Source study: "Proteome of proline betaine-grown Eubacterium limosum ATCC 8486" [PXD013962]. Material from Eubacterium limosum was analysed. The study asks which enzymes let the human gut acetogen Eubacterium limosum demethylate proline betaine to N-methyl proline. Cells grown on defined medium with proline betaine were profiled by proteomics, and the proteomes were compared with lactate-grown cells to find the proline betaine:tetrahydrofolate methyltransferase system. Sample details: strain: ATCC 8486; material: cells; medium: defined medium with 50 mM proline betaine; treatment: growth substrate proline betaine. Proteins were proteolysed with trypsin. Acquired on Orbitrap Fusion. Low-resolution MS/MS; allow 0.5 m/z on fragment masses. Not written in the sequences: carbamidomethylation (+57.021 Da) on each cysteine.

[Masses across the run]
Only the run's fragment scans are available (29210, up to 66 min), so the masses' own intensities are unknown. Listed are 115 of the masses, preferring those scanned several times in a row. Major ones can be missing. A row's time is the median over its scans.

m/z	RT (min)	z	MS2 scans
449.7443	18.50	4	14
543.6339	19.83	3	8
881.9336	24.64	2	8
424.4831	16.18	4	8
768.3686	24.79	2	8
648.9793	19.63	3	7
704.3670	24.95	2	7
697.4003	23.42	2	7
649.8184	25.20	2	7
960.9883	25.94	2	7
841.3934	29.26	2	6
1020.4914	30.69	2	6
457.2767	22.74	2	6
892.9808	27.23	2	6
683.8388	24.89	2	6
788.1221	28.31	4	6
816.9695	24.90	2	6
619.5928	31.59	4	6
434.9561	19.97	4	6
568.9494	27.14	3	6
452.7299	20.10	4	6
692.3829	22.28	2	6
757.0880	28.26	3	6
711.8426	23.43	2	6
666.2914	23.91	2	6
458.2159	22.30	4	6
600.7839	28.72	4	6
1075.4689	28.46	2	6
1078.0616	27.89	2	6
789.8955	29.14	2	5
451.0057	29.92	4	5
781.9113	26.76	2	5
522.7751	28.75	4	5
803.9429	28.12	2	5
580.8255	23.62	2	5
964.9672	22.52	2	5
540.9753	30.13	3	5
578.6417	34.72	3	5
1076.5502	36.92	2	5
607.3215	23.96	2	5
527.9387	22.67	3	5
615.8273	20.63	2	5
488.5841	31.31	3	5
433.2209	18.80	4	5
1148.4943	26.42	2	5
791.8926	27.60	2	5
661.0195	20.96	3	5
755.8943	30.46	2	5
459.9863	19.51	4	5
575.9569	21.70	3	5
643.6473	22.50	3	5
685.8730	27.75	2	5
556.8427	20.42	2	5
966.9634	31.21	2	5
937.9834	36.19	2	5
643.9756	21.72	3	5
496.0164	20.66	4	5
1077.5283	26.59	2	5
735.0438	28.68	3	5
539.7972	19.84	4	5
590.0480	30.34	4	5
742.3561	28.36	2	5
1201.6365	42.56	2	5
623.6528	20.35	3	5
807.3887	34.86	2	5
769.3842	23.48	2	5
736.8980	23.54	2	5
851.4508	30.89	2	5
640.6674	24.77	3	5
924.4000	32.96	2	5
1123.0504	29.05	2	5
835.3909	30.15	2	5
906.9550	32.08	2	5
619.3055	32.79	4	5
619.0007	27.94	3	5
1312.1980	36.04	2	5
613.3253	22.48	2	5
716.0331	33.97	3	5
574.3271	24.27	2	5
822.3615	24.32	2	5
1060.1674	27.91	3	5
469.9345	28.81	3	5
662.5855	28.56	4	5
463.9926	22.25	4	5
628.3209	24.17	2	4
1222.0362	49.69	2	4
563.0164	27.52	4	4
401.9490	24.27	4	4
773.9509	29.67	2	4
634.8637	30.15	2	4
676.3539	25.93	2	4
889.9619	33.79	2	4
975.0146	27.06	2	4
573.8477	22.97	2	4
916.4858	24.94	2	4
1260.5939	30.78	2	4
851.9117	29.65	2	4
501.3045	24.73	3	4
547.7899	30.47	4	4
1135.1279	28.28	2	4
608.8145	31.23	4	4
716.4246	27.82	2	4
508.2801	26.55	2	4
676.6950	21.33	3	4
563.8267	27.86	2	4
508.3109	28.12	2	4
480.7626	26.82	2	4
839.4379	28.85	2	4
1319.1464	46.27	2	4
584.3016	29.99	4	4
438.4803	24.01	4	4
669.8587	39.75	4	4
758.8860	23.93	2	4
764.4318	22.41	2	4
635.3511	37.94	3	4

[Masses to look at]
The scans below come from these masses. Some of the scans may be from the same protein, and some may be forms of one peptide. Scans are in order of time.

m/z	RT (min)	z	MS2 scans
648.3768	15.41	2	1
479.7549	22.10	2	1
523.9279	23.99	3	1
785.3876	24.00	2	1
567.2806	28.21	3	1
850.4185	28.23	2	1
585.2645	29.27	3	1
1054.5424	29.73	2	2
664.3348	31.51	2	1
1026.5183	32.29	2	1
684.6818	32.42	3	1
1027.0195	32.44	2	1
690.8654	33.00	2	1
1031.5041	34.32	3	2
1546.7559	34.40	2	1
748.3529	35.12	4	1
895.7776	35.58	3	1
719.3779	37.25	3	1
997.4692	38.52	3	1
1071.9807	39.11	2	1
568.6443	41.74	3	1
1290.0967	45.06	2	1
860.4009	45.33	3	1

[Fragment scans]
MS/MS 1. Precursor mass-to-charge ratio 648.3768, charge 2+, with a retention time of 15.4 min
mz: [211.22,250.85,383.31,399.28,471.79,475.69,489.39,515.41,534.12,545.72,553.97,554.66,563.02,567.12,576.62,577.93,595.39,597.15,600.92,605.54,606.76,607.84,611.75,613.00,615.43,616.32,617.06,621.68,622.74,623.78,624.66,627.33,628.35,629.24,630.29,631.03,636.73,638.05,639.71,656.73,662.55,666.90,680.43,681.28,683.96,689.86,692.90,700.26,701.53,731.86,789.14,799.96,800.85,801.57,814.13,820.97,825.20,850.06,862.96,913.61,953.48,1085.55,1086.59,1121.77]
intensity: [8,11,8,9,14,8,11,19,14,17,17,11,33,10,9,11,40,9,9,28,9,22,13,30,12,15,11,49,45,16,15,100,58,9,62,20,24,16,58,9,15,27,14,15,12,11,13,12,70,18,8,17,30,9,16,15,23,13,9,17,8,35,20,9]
Peak labels: -
Possible sequences: none found

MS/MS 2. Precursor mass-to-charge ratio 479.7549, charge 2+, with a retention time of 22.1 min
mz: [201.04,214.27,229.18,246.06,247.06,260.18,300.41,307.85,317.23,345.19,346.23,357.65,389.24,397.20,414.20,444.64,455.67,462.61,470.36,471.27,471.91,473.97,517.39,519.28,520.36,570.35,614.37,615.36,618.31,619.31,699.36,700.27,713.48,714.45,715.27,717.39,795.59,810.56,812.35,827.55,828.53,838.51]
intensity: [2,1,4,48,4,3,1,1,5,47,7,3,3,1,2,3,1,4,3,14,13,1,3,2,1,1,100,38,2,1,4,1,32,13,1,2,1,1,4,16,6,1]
Peak labels: 260.18 [y2 +LK], 389.24 [y3 +E], 517.39 [y4 +Q], 614.37 [y5 +P], 713.48 [y6 +V], 827.55 [y7 +N], 246.06 [b2 +MN], 345.19 [b3 +V], 699.36 [b6 +PQE], 812.35 [b7 +L], 229.18 [b2-NH3], 317.23 [a3], 615.36 [y5 iso1], 700.27 [b6 iso1], 714.45 [y6 iso1], 828.53 [y7 iso1]
Possible sequences:
- MNVPQELK: very strong

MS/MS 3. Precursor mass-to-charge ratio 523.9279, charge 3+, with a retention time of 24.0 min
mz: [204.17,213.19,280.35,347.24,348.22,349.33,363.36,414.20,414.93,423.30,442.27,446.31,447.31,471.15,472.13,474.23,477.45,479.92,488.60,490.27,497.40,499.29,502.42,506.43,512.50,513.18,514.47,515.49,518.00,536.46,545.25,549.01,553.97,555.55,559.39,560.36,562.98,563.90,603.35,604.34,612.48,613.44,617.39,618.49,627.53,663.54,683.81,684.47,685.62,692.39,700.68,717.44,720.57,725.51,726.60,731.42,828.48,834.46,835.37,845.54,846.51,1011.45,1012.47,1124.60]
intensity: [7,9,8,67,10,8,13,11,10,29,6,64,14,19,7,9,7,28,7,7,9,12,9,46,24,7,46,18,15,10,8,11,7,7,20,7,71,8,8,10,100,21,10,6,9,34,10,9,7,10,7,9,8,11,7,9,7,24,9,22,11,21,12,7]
Peak labels: 347.24 [y3 +GDR], 446.31 [y4 +V], 559.39 [y5 +I], 280.35 [y5²⁺], 663.54 [y13²⁺], 471.15 [b9²⁺], 1011.45 [b10 +A], 506.43 [b10²⁺], 1124.60 [b11 +I], 562.98 [b11²⁺], 612.48 [b12²⁺ +V], 497.40 [b10-H2O²⁺], 553.97 [b11-H2O²⁺], 603.35 [b12-H2O²⁺], 518.00 [precursor-H2O³⁺], 447.31 [y4 iso1], 560.36 [y5 iso1], 1012.47 [b10 iso1]
Possible sequences:
- MLGVHSEDAAIVGDR: strong

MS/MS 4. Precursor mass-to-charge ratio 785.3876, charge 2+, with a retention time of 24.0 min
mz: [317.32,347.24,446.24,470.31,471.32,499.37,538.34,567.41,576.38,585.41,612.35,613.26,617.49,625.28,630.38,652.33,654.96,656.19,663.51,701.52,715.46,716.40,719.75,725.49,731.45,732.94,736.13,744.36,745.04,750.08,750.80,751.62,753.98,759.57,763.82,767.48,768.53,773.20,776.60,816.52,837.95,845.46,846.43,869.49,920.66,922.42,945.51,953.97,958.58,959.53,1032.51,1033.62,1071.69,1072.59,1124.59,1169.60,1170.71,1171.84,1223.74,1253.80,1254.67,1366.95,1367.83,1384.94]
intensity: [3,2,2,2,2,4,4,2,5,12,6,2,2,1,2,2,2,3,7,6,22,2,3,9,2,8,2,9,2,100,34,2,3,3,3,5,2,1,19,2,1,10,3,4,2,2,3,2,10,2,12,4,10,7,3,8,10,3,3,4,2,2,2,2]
The same neutral mass as scan 3, in a different charge state and at about the same time. The peaks in common include that scan's b11, y3, y4 and y13²⁺.
Peak labels: 347.24 [y3 +GDR], 446.24 [y4 +V], 630.38 [y6 +AI], 701.52 [y7 +A], 816.52 [y8 +D], 945.51 [y9 +E], 1032.51 [y10 +S], 1169.60 [y11 +H], 585.41 [y11²⁺], 663.51 [y13²⁺ +GV], 538.34 [b5], 869.49 [b8 +SED], 1124.59 [b11 +AAI], 1223.74 [b12 +V], 922.42 [b9-H2O], 776.60 [precursor-H2O²⁺], 1033.62 [y10 iso1]
Possible sequences:
- MLGVHSEDAAIVGDR: very strong

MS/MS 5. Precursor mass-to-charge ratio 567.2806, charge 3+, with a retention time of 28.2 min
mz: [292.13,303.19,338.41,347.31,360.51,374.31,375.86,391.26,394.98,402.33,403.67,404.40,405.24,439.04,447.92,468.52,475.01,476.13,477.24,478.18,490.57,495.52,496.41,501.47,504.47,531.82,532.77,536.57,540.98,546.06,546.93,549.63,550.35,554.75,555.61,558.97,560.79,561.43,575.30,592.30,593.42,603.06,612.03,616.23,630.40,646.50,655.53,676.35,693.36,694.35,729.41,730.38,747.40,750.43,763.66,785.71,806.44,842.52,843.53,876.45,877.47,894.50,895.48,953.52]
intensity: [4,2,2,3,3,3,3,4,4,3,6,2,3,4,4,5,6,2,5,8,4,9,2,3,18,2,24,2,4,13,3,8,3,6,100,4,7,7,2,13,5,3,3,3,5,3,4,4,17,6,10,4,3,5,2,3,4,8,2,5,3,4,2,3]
Peak labels: 391.26 [y3 +SER], 478.18 [y4 +S], 592.30 [y5 +N], 693.36 [y6 +T], 806.44 [y7 +L], 953.52 [y8 +F], 747.40 [b6], 894.50 [b7 +F], 504.47 [b8²⁺ +L], 729.41 [b6-H2O], 495.52 [b8-H2O²⁺], 546.06 [b9-H2O²⁺], 593.42 [y5 iso1], 694.35 [y6 iso1], 895.48 [b7 iso1]
Possible sequences:
- EDKNFLFLTNSSER: very strong

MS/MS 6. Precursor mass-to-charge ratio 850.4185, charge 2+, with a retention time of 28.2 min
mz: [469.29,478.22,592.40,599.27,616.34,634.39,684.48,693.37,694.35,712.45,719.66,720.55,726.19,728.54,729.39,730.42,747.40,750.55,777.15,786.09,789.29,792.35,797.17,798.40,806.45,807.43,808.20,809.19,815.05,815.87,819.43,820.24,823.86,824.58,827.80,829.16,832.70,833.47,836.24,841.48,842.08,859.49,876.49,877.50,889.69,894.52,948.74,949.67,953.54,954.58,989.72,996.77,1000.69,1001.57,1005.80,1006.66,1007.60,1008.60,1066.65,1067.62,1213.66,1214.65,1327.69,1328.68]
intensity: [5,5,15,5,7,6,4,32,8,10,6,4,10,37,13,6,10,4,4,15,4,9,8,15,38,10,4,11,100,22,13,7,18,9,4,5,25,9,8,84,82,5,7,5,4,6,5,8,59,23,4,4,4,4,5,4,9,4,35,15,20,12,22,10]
The same neutral mass as scan 5, in a different charge state and at about the same time. Recurring here: that scan's b6, b7, y4, y5, y6, y7 and y8.
Peak labels: 478.22 [y4], 592.40 [y5 +N], 693.37 [y6 +T], 806.45 [y7 +L], 953.54 [y8 +F], 1066.65 [y9 +L], 1213.66 [y10 +F], 1327.69 [y11 +N], 728.54 [y12²⁺ +K], 786.09 [y13²⁺ +D], 634.39 [b5], 747.40 [b6 +L], 894.52 [b7 +F], 1007.60 [b8 +L], 469.29 [b4-H2O], 616.34 [b5-H2O], 876.49 [b7-H2O], 841.48 [precursor-H2O²⁺], 694.35 [y6 iso1], 807.43 [y7 iso1], 954.58 [y8 iso1], 1008.60 [b8 iso1], 1067.62 [y9 iso1], 1214.65 [y10 iso1], 1328.68 [y11 iso1]
Possible sequences:
- EDKNFLFLTNSSER: very strong

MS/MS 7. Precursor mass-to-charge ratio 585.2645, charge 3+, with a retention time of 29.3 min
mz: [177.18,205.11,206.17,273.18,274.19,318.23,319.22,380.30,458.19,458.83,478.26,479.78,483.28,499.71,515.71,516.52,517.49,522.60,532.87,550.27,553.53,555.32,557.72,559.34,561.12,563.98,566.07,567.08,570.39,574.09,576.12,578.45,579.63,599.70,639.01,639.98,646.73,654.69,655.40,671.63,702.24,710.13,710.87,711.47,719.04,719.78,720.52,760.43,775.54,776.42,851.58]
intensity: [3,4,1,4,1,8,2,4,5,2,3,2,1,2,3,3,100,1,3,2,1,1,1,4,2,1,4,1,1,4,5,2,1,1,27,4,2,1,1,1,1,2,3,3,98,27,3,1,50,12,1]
Peak labels: 380.30 [y6²⁺], 458.19 [y8²⁺ +GV], 515.71 [y9²⁺ +D], 639.01 [y11²⁺ +DM], 719.04 [y12²⁺ +C], 775.54 [y13²⁺ +I], 517.49 [y13³⁺], 205.11 [b2 +GF], 318.23 [b3 +I], 478.26 [b4 +C], 177.18 [a2]
Possible sequences:
- GFICDMDGVIYHGNR: very strong

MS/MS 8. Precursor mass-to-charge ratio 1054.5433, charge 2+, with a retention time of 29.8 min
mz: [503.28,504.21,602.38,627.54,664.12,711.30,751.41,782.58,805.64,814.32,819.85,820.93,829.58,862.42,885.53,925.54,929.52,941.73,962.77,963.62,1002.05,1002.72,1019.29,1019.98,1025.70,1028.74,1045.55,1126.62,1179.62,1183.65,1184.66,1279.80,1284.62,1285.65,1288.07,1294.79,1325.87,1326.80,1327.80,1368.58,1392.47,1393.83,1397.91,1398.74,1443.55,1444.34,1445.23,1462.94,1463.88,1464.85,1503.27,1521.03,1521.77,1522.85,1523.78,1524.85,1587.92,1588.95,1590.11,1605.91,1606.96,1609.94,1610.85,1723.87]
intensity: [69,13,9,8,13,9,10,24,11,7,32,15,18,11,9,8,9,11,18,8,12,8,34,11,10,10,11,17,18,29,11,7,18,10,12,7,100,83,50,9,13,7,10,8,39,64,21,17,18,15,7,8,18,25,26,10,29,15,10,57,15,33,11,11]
Peak labels: 503.28 [y4], 602.38 [y5 +V], 829.58 [y8 +GGL], 1126.62 [y11 +PAE], 1183.65 [y12 +G], 1284.62 [y13 +T], 1397.91 [y14 +L], 1609.94 [y16 +PD], 805.64 [y16²⁺], 1723.87 [y17 +N], 862.42 [y17²⁺], 941.73 [y19²⁺ +GT], 711.30 [b7], 925.54 [b9 +LT], 1279.80 [b13], 1393.83 [b15 +GG], 1605.91 [b17 +LV], 1587.92 [b17-H2O], 1045.55 [precursor-H2O²⁺], 504.21 [y4 iso1], 1184.66 [y12 iso1], 1285.65 [y13 iso1], 1398.74 [y14 iso1], 1588.95 [b17-H2O iso1], 1606.96 [b17 iso1], 1610.85 [y16 iso1]
Possible sequences:
- LIGTNPDLTGPAEGGLVPACR: very strong

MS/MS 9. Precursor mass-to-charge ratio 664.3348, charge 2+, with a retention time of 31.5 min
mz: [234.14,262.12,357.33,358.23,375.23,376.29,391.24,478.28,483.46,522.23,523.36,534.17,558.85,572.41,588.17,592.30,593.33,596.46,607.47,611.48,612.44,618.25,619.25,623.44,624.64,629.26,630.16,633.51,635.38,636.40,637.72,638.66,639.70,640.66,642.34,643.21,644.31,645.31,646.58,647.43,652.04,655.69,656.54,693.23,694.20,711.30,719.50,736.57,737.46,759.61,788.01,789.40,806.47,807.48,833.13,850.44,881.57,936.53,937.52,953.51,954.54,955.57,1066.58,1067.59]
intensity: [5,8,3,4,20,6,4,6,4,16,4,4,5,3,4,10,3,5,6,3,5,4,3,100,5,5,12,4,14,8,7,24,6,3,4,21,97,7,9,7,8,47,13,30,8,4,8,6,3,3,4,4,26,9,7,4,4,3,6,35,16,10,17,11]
Relative to scan 5, this peptide measures about 372.16 Da lighter. Recurring here: that scan's y3, y4, y5, y6, y7 and y8. Moved by the same mass: scan 5's b6 to 375.23 (b3 here), b7 to 522.23 (b4 here).
Peak labels: 391.24 [y3 +SER], 478.28 [y4 +S], 592.30 [y5 +N], 693.23 [y6 +T], 806.47 [y7 +L], 953.51 [y8 +F], 1066.58 [y9 +L], 262.12 [b2 +NF], 375.23 [b3 +L], 522.23 [b4 +F], 635.38 [b5 +L], 736.57 [b6 +T], 850.44 [b7 +N], 937.52 [b8 +S], 789.40 [y7-NH3], 936.53 [y8-NH3], 357.33 [b3-H2O], 358.23 [b3-NH3], 719.50 [b6-NH3], 234.14 [a2], 655.69 [precursor-H2O²⁺], 376.29 [b3 iso1], 523.36 [b4 iso1], 593.33 [y5 iso1], 636.40 [b5 iso1], 694.20 [y6 iso1], 737.46 [b6 iso1], 807.48 [y7 iso1], 954.54 [y8 iso1], 1067.59 [y9 iso1]
Possible sequences:
- NFLFLTNSSER: very strong

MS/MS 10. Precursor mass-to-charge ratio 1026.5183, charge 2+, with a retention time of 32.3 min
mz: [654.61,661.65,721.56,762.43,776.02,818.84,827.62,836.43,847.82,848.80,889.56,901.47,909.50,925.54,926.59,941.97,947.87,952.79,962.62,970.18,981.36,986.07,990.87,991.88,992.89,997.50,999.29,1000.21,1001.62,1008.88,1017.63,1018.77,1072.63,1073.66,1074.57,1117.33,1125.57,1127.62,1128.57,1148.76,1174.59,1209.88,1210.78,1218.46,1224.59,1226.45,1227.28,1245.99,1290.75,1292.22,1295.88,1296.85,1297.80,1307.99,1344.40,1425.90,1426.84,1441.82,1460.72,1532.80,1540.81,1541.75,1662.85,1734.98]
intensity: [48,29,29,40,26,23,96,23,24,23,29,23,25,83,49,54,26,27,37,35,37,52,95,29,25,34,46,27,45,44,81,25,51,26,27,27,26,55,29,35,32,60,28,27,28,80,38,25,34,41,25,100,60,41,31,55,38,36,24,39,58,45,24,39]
Peak labels: 661.65 [y7], 762.43 [y8 +T], 925.54 [y9 +Y], 1072.63 [y10 +F], 1209.88 [y11 +H], 1296.85 [y12 +S], 1425.90 [y13 +E], 1540.81 [y14 +D], 827.62 [y15²⁺ +I], 970.18 [y18²⁺ +GLD], 1127.62 [b10], 1290.75 [b11 +Y], 1662.85 [b15], 1460.72 [b13-H2O], 1017.63 [precursor-H2O²⁺], 926.59 [y9 iso1], 1073.66 [y10 iso1], 1128.57 [b10 iso1], 1210.78 [y11 iso1], 1297.80 [y12 iso1], 1426.84 [y13 iso1], 1541.75 [y14 iso1]
Possible sequences:
- LGLDIDESHFYTSALATAK: very strong

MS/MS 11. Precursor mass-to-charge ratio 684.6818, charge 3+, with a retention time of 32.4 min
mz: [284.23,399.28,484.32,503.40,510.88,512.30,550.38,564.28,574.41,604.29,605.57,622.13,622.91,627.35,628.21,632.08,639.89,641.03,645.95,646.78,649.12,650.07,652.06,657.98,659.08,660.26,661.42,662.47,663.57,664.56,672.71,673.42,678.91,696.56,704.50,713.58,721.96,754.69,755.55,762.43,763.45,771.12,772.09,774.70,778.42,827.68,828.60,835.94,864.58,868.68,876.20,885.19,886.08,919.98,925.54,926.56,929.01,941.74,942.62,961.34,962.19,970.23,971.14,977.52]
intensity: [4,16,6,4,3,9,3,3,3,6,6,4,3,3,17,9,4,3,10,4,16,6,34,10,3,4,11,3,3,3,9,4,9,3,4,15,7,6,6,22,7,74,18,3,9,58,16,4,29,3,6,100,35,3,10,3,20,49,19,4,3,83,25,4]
The same neutral mass as scan 10, at another charge and at about the same time. The peaks in common include scan 10's y7, y8, y9, y15²⁺ and y18²⁺.
Peak labels: 503.40 [y5], 574.41 [y6 +A], 661.42 [y7 +S], 762.43 [y8 +T], 925.54 [y9 +Y], 605.57 [y11²⁺ +HF], 649.12 [y12²⁺ +S], 713.58 [y13²⁺ +E], 771.12 [y14²⁺ +D], 827.68 [y15²⁺ +I], 885.19 [y16²⁺ +D], 941.74 [y17²⁺ +L], 628.21 [y17³⁺], 970.23 [y18²⁺ +G], 284.23 [b3 +LGL], 399.28 [b4 +D], 512.30 [b5 +I], 627.35 [b6 +D], 564.28 [b10²⁺], 645.95 [b11²⁺ +Y], 696.56 [b12²⁺ +T], 678.91 [precursor-H2O³⁺], 662.47 [y7 iso1], 763.45 [y8 iso1], 926.56 [y9 iso1]
Possible sequences:
- LGLDIDESHFYTSALATAK: very strong

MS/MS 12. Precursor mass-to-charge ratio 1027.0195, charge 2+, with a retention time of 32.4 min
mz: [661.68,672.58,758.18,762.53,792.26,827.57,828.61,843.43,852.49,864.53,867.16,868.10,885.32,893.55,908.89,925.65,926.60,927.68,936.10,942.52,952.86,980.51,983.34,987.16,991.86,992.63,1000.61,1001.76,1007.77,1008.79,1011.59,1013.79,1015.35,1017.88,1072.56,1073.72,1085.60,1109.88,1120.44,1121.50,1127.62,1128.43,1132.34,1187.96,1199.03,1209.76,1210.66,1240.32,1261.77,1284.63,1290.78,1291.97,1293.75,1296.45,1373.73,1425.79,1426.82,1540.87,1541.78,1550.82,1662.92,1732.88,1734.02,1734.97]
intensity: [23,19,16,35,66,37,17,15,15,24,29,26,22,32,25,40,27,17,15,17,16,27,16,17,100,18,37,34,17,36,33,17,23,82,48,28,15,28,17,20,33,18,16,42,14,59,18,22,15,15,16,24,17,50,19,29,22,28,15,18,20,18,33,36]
Peak labels: 661.68 [y7], 762.53 [y8 +T], 925.65 [y9 +Y], 1072.56 [y10 +F], 1209.76 [y11 +H], 1296.45 [y12 +S], 1425.79 [y13 +E], 1540.87 [y14 +D], 827.57 [y15²⁺ +I], 885.32 [y16²⁺ +D], 843.43 [b8], 980.51 [b9 +H], 1127.62 [b10 +F], 1290.78 [b11 +Y], 1662.92 [b15], 1734.02 [b16 +A], 1373.73 [b12-H2O], 1017.88 [precursor-H2O²⁺], 926.60 [y9 iso1], 1073.72 [y10 iso1], 1128.43 [b10 iso1], 1210.66 [y11 iso1], 1426.82 [y13 iso1], 1541.78 [y14 iso1], 1734.97 [b16 iso1]
Possible sequences:
- LGLDIDESHFYTSALATAK with an M+1 precursor: very strong

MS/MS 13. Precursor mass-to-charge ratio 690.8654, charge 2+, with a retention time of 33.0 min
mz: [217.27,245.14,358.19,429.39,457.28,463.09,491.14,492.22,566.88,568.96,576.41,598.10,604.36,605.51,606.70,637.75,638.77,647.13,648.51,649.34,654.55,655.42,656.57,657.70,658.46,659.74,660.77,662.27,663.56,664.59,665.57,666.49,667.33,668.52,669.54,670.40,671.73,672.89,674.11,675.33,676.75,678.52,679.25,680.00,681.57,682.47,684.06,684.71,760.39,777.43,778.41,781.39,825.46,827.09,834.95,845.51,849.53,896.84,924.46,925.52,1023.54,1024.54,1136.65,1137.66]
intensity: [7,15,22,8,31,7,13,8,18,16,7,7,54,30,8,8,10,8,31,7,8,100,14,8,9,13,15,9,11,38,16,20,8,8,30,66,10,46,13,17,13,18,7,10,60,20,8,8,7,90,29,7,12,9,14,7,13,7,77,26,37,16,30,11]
Peak labels: 777.43 [y7], 924.46 [y8 +F], 1023.54 [y9 +V], 1136.65 [y10 +I], 568.96 [y10²⁺], 245.14 [b2 +MI], 358.19 [b3 +I], 457.28 [b4 +V], 604.36 [b5 +F], 217.27 [a2], 429.39 [a4], 576.41 [a5], 681.57 [precursor-H2O²⁺], 778.41 [y7 iso1], 925.52 [y8 iso1], 1024.54 [y9 iso1]
Possible sequences:
- MIIVFPSYEGPK: very strong

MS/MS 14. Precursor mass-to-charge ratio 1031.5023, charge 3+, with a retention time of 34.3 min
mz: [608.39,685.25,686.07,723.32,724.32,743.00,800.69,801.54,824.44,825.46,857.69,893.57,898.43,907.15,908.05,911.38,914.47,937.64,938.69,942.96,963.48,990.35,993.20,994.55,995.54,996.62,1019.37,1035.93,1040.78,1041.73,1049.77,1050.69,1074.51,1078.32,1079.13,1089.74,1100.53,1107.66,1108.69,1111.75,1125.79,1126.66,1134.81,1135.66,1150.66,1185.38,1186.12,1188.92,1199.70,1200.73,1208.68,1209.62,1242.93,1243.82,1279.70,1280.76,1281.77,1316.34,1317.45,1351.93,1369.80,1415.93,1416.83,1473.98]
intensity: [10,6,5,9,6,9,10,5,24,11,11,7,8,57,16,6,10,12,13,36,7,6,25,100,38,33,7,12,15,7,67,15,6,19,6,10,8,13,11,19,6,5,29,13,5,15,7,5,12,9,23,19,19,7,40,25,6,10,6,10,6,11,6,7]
Peak labels: 608.39 [y5], 723.32 [y6 +D], 824.44 [y7 +T], 937.64 [y8 +I], 994.55 [y9 +G], 1107.66 [y10 +I], 1208.68 [y11 +T], 1279.70 [y12 +A], 914.47 [b7], 1100.53 [b8 +W], 1199.70 [b9 +V], 1369.80 [b11 +AV], 743.00 [b12²⁺ +D], 800.69 [b13²⁺ +D], 907.15 [b15²⁺ +N[Deamidated]V], 942.96 [b16²⁺ +A], 1049.77 [b18²⁺ +TI], 1473.98 [b26²⁺], 898.43 [b15-H2O²⁺], 724.32 [y6 iso1], 825.46 [y7 iso1], 995.54 [y9 iso1], 1108.69 [y10 iso1], 1200.73 [b9 iso1], 1209.62 [y11 iso1], 1280.76 [y12 iso1]
Possible sequences:
- YDKEQHLWVAVDDN[Deamidated]VATIGITDFAQDK: weak
- YDKEQHLWVAVDDNVATIGITDFAQDK with an M+1 precursor: very weak

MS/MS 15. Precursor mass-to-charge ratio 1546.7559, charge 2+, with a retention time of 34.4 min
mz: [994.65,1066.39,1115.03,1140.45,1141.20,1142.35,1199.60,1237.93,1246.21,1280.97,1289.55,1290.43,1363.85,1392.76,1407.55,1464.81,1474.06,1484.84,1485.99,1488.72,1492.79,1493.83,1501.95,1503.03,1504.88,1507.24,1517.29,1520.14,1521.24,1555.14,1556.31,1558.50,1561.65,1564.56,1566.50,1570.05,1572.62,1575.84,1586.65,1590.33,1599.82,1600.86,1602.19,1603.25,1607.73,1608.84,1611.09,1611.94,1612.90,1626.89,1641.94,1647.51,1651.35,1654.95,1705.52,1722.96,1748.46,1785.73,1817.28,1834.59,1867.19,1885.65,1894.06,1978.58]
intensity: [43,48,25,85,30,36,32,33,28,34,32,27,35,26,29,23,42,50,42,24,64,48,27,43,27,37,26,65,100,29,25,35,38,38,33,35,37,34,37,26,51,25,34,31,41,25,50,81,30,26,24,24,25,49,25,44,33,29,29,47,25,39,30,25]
Peak labels: 994.65 [y9], 1492.79 [y14], 1607.73 [y15 +D], 1722.96 [y16 +D], 1407.55 [y25²⁺], 1199.60 [b9], 1484.84 [b12 +AVD], 1599.82 [b13 +D], 1485.99 [b12 iso1], 1493.83 [y14 iso1], 1600.86 [b13 iso1], 1608.84 [y15 iso1]
Possible sequences:
- YDKEQHLWVAVDDNVATIGITDFAQDK with an M+1 precursor: moderate

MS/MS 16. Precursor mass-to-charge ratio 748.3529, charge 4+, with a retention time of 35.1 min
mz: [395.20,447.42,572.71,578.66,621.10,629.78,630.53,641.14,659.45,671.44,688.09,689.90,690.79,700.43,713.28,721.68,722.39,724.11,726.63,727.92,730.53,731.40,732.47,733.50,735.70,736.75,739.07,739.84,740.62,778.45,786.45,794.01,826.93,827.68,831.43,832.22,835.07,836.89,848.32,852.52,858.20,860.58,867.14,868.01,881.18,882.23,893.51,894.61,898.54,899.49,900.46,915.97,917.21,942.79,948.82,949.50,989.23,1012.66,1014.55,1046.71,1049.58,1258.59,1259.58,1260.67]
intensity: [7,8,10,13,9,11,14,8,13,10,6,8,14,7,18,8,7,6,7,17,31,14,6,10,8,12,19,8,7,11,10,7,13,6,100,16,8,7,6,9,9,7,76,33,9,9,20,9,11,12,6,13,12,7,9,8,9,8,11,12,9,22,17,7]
Peak labels: 659.45 [y5], 730.53 [y6 +A], 893.51 [y7 +Y], 447.42 [y7²⁺], 867.14 [y15²⁺], 989.23 [y17²⁺ +DE], 1046.71 [y18²⁺ +D], 671.44 [b6], 786.45 [b7 +D], 899.49 [b8 +L], 1014.55 [b9 +D], 1258.59 [b11 +DE], 778.45 [b14²⁺ +PEA], 835.07 [b15²⁺ +I], 1049.58 [b19²⁺], 731.40 [y6 iso1], 894.61 [y7 iso1], 900.46 [b8 iso1], 1259.58 [b11 iso1]
Possible sequences:
- VLESNQDLDDEPEAINEDAYANWIVK: strong

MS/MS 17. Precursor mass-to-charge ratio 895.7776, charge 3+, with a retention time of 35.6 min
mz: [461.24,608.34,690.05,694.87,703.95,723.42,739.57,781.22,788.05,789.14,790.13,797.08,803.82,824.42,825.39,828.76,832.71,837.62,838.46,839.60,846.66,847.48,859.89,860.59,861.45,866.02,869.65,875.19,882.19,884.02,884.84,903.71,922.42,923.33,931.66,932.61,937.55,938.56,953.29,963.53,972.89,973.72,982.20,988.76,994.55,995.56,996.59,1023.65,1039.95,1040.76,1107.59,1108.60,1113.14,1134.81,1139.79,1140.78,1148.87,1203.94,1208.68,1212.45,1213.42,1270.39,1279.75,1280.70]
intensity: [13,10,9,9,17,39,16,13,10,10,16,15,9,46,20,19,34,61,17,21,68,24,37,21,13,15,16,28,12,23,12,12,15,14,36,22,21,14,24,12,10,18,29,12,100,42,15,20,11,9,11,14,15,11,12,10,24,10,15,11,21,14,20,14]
Peak labels: 461.24 [y4], 608.34 [y5 +F], 723.42 [y6 +D], 824.42 [y7 +T], 937.55 [y8 +I], 994.55 [y9 +G], 1107.59 [y10 +I], 1208.68 [y11 +T], 1279.75 [y12 +A], 690.05 [y13²⁺ +V], 963.53 [b8], 703.95 [b12²⁺], 739.57 [b13²⁺ +A], 790.13 [b14²⁺ +T], 846.66 [b15²⁺ +I], 875.19 [b16²⁺ +G], 931.66 [b17²⁺ +I], 982.20 [b18²⁺ +T], 1113.14 [b20²⁺ +DF], 1148.87 [b21²⁺ +A], 837.62 [b15-H2O²⁺], 866.02 [b16-H2O²⁺], 1139.79 [b21-H2O²⁺], 825.39 [y7 iso1], 938.56 [y8 iso1], 995.56 [y9 iso1], 1280.70 [y12 iso1]
Possible sequences:
- EQHLWVAVDDNVATIGITDFAQDK: very strong

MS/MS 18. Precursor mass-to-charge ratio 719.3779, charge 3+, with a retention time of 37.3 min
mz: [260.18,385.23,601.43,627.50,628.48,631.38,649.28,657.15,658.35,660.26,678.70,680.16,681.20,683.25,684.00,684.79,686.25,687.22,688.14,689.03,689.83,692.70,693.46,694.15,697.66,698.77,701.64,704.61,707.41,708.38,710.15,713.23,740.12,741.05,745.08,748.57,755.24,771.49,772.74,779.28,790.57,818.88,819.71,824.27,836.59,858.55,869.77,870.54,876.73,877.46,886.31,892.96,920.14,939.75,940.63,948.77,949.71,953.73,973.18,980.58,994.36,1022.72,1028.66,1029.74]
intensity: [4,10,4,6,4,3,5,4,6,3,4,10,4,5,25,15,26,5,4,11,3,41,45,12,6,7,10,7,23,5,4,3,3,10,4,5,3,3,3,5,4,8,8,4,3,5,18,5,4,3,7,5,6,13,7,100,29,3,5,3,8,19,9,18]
Peak labels: -
Possible sequences: no peptide assigned

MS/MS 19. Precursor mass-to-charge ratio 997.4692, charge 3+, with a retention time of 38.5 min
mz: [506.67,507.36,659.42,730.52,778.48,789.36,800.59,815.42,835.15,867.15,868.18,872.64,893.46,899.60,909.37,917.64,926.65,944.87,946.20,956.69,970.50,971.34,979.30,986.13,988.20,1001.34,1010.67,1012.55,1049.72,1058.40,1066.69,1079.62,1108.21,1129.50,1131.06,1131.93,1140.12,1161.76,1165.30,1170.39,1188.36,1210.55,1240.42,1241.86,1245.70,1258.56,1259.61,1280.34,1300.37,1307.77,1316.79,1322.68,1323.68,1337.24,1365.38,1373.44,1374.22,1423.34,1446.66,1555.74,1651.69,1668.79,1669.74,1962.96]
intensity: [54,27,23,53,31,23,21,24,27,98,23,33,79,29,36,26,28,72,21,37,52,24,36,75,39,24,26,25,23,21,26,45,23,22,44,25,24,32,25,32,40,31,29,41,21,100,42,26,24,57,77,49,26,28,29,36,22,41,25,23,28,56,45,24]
Same neutral mass as scan 16, in a different charge state, but 3 min later. The peaks in common include scan 16's b11, b14²⁺, b15²⁺, b19²⁺, y5, y6, y7 and y15²⁺.
Peak labels: 659.42 [y5], 730.52 [y6 +A], 893.46 [y7 +Y], 1079.62 [y9 +DA], 1322.68 [y11 +NE], 867.15 [y15²⁺], 1446.66 [y25²⁺], 899.60 [b8], 1129.50 [b10 +DD], 1258.56 [b11 +E], 1555.74 [b14 +PEA], 778.48 [b14²⁺], 1668.79 [b15 +I], 835.15 [b15²⁺], 956.69 [b17²⁺ +NE], 1049.72 [b19²⁺ +DA], 1131.06 [b20²⁺ +Y], 1316.79 [b23²⁺ +ANW], 1373.44 [b24²⁺ +I], 1307.77 [b23-H2O²⁺], 1259.61 [b11 iso1], 1323.68 [y11 iso1], 1669.74 [b15 iso1]
Possible sequences:
- VLESNQDLDDEPEAINEDAYANWIVK: strong

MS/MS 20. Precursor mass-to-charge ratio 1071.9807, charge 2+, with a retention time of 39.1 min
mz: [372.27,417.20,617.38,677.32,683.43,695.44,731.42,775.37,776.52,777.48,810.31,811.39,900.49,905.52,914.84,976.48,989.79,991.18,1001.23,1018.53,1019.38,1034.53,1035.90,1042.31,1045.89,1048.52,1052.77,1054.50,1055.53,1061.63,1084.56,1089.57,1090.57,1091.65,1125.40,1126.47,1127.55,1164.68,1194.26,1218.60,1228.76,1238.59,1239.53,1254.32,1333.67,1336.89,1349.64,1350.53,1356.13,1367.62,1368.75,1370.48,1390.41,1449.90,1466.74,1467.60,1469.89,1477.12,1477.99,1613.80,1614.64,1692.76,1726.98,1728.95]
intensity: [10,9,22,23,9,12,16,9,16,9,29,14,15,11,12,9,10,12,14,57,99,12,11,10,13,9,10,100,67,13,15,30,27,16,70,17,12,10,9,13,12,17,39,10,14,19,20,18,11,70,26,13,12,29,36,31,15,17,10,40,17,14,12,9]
Peak labels: 695.44 [y5], 810.31 [y6 +D], 1054.50 [y8 +DE], 1125.40 [y9 +A], 1238.59 [y10 +L], 1367.62 [y11 +E], 1466.74 [y12 +V], 1613.80 [y13 +F], 1726.98 [y14 +L], 417.20 [b4], 677.32 [b6 +LF], 776.52 [b7 +V], 905.52 [b8 +E], 1018.53 [b9 +L], 1089.57 [b10 +A], 1333.67 [b12 +DE], 1692.76 [b15 +DDE], 1349.64 [y11-H2O], 777.48 [b7 iso1], 811.39 [y6 iso1], 1055.53 [y8 iso1], 1126.47 [y9 iso1], 1350.53 [y11-H2O iso1], 1368.75 [y11 iso1], 1467.60 [y12 iso1], 1614.64 [y13 iso1]
Possible sequences:
- MGDILFVELADEDDEFER: very strong

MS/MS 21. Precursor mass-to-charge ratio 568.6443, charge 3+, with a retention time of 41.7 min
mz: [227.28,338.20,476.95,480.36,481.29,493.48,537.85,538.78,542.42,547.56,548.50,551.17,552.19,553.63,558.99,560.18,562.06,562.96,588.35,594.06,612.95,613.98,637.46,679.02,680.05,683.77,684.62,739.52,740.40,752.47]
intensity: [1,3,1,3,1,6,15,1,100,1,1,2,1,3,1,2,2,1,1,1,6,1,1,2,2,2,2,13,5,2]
Peak labels: 338.20 [y2 +YR], 752.47 [y5 +DWL], 612.95 [y9²⁺], 739.52 [y12²⁺ +PGV], 480.36 [b5], 481.29 [b5 iso1]
Possible sequences:
- LLPGVPEFVDWLYR: strong

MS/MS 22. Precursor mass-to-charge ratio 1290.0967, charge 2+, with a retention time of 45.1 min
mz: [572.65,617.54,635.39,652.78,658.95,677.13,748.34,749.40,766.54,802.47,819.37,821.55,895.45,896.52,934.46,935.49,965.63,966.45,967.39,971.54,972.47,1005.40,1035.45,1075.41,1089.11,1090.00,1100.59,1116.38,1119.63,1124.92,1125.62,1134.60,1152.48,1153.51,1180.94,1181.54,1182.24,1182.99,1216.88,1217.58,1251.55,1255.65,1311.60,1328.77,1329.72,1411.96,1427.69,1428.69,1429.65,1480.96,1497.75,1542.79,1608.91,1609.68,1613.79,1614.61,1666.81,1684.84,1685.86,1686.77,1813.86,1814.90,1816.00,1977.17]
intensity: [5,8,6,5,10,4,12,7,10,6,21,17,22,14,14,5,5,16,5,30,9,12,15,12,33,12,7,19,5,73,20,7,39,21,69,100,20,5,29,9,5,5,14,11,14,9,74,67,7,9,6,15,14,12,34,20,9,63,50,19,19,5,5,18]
Peak labels: 766.54 [y7], 895.45 [y8 +E], 966.45 [y9 +A], 1152.48 [y11 +DA], 1251.55 [y12 +V], 1608.91 [y15 +EDL], 971.54 [b9], 1100.59 [b10 +E], 1328.77 [b12 +DL], 1427.69 [b13 +V], 1542.79 [b14 +D], 1613.79 [b15 +A], 1684.84 [b16 +A], 1813.86 [b17 +E], 748.34 [y7-H2O], 1134.60 [y11-H2O], 1311.60 [b12-NH3], 1666.81 [b16-H2O], 896.52 [y8 iso1], 967.39 [y9 iso1], 972.47 [b9 iso1], 1153.51 [y11 iso1], 1428.69 [b13 iso1], 1614.61 [b15 iso1], 1685.86 [b16 iso1], 1814.90 [b17 iso1]
Possible sequences:
- VQITDDEGIEDLVDAAEYEAAIAE: strong

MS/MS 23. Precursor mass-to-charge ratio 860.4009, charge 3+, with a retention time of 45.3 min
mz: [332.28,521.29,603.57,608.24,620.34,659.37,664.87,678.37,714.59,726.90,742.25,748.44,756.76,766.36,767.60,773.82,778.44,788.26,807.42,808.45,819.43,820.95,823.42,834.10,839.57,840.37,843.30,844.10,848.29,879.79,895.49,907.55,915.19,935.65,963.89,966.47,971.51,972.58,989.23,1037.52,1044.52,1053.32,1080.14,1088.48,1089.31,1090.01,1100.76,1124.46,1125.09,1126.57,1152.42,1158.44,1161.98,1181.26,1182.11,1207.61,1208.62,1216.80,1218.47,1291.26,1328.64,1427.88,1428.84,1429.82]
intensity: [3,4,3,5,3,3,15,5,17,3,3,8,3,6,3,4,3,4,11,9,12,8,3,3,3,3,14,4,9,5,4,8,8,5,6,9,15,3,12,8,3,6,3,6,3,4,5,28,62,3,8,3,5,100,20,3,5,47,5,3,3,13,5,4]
The same neutral mass as scan 22, in a different charge state and at about the same time. Recurring here: that scan's b9, b12, b13, y7, y8 and y9.
Peak labels: 332.28 [y3 +IAE], 766.36 [y7], 895.49 [y8 +E], 966.47 [y9 +A], 1037.52 [y10 +A], 971.51 [b9], 1328.64 [b12 +EDL], 664.87 [b12²⁺], 1427.88 [b13 +V], 714.59 [b13²⁺], 807.42 [b15²⁺ +DA], 843.30 [b16²⁺ +A], 907.55 [b17²⁺ +E], 989.23 [b18²⁺ +Y], 1124.46 [b21²⁺ +EAA], 1181.26 [b22²⁺ +I], 1216.80 [b23²⁺ +A], 748.44 [y7-H2O], 840.37 [b8-H2O], 1044.52 [b19-H2O²⁺], 1080.14 [b20-H2O²⁺], 1207.61 [b23-H2O²⁺], 972.58 [b9 iso1], 1428.84 [b13 iso1]
Possible sequences:
- VQITDDEGIEDLVDAAEYEAAIAE: strong

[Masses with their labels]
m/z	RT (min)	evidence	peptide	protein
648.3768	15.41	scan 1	no label	-
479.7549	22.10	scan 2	MNVPQELK	gcvH
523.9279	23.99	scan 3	MLGVHSEDAAIVGDR	HAD-IIA family hydrolase (A0ABT5UTT3)
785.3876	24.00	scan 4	MLGVHSEDAAIVGDR	HAD-IIA family hydrolase (A0ABT5UTT3)
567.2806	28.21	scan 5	EDKNFLFLTNSSER	HAD-IIA family hydrolase (A0ABT5UTT3)
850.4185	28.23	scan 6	EDKNFLFLTNSSER	HAD-IIA family hydrolase (A0ABT5UTT3)
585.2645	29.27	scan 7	GFICDMDGVIYHGNR	HAD-IIA family hydrolase (A0ABT5UTT3)
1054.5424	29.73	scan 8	LIGTNPDLTGPAEGGLVPACR	HAD-IIA family hydrolase (A0ABT5UTT3)
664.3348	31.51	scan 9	NFLFLTNSSER	HAD-IIA family hydrolase (A0ABT5UTT3)
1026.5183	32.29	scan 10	LGLDIDESHFYTSALATAK	HAD-IIA family hydrolase (A0ABT5UTT3)
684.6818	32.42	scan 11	LGLDIDESHFYTSALATAK	HAD-IIA family hydrolase (A0ABT5UTT3)
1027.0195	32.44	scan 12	LGLDIDESHFYTSALATAK with an M+1 precursor	HAD-IIA family hydrolase (A0ABT5UTT3)
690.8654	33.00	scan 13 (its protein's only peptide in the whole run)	MIIVFPSYEGPK	histidine kinase (A0AAC9QV66) (rests on one peptide)
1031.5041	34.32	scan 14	YDKEQHLWVAVDDN[Deamidated]VATIGITDFAQDK (uncertain)	gcvH
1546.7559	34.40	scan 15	YDKEQHLWVAVDDNVATIGITDFAQDK with an M+1 precursor (uncertain)	gcvH, if the peptide is right
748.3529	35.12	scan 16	VLESNQDLDDEPEAINEDAYANWIVK	gcvH
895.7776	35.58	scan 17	EQHLWVAVDDNVATIGITDFAQDK	gcvH
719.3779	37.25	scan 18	no label	-
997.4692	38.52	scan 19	VLESNQDLDDEPEAINEDAYANWIVK	gcvH
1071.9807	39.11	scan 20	MGDILFVELADEDDEFER	gcvH
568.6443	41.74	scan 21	LLPGVPEFVDWLYR	HAD-IIA family hydrolase (A0ABT5UTT3)
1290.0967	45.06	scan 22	VQITDDEGIEDLVDAAEYEAAIAE	gcvH
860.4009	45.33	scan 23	VQITDDEGIEDLVDAAEYEAAIAE	gcvH

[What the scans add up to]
- Scans 2, 14, 16, 17, 19, 20, 22 and 23: 6 peptides of Glycine cleavage system H protein (gcvH, A0AAC9QSN4). These scans cover residues 1-53 and 77-126 of its 126 residues. Scan 15 may belong here too.
- Scans 3, 4, 5, 6, 7, 8, 9, 10, 11, 12 and 21: 7 peptides of HAD-IIA family hydrolase (PTZ04_19165, A0ABT5UTT3). These scans cover residues 14-56, 68-86, 150-170 and 201-215 of its 263 residues.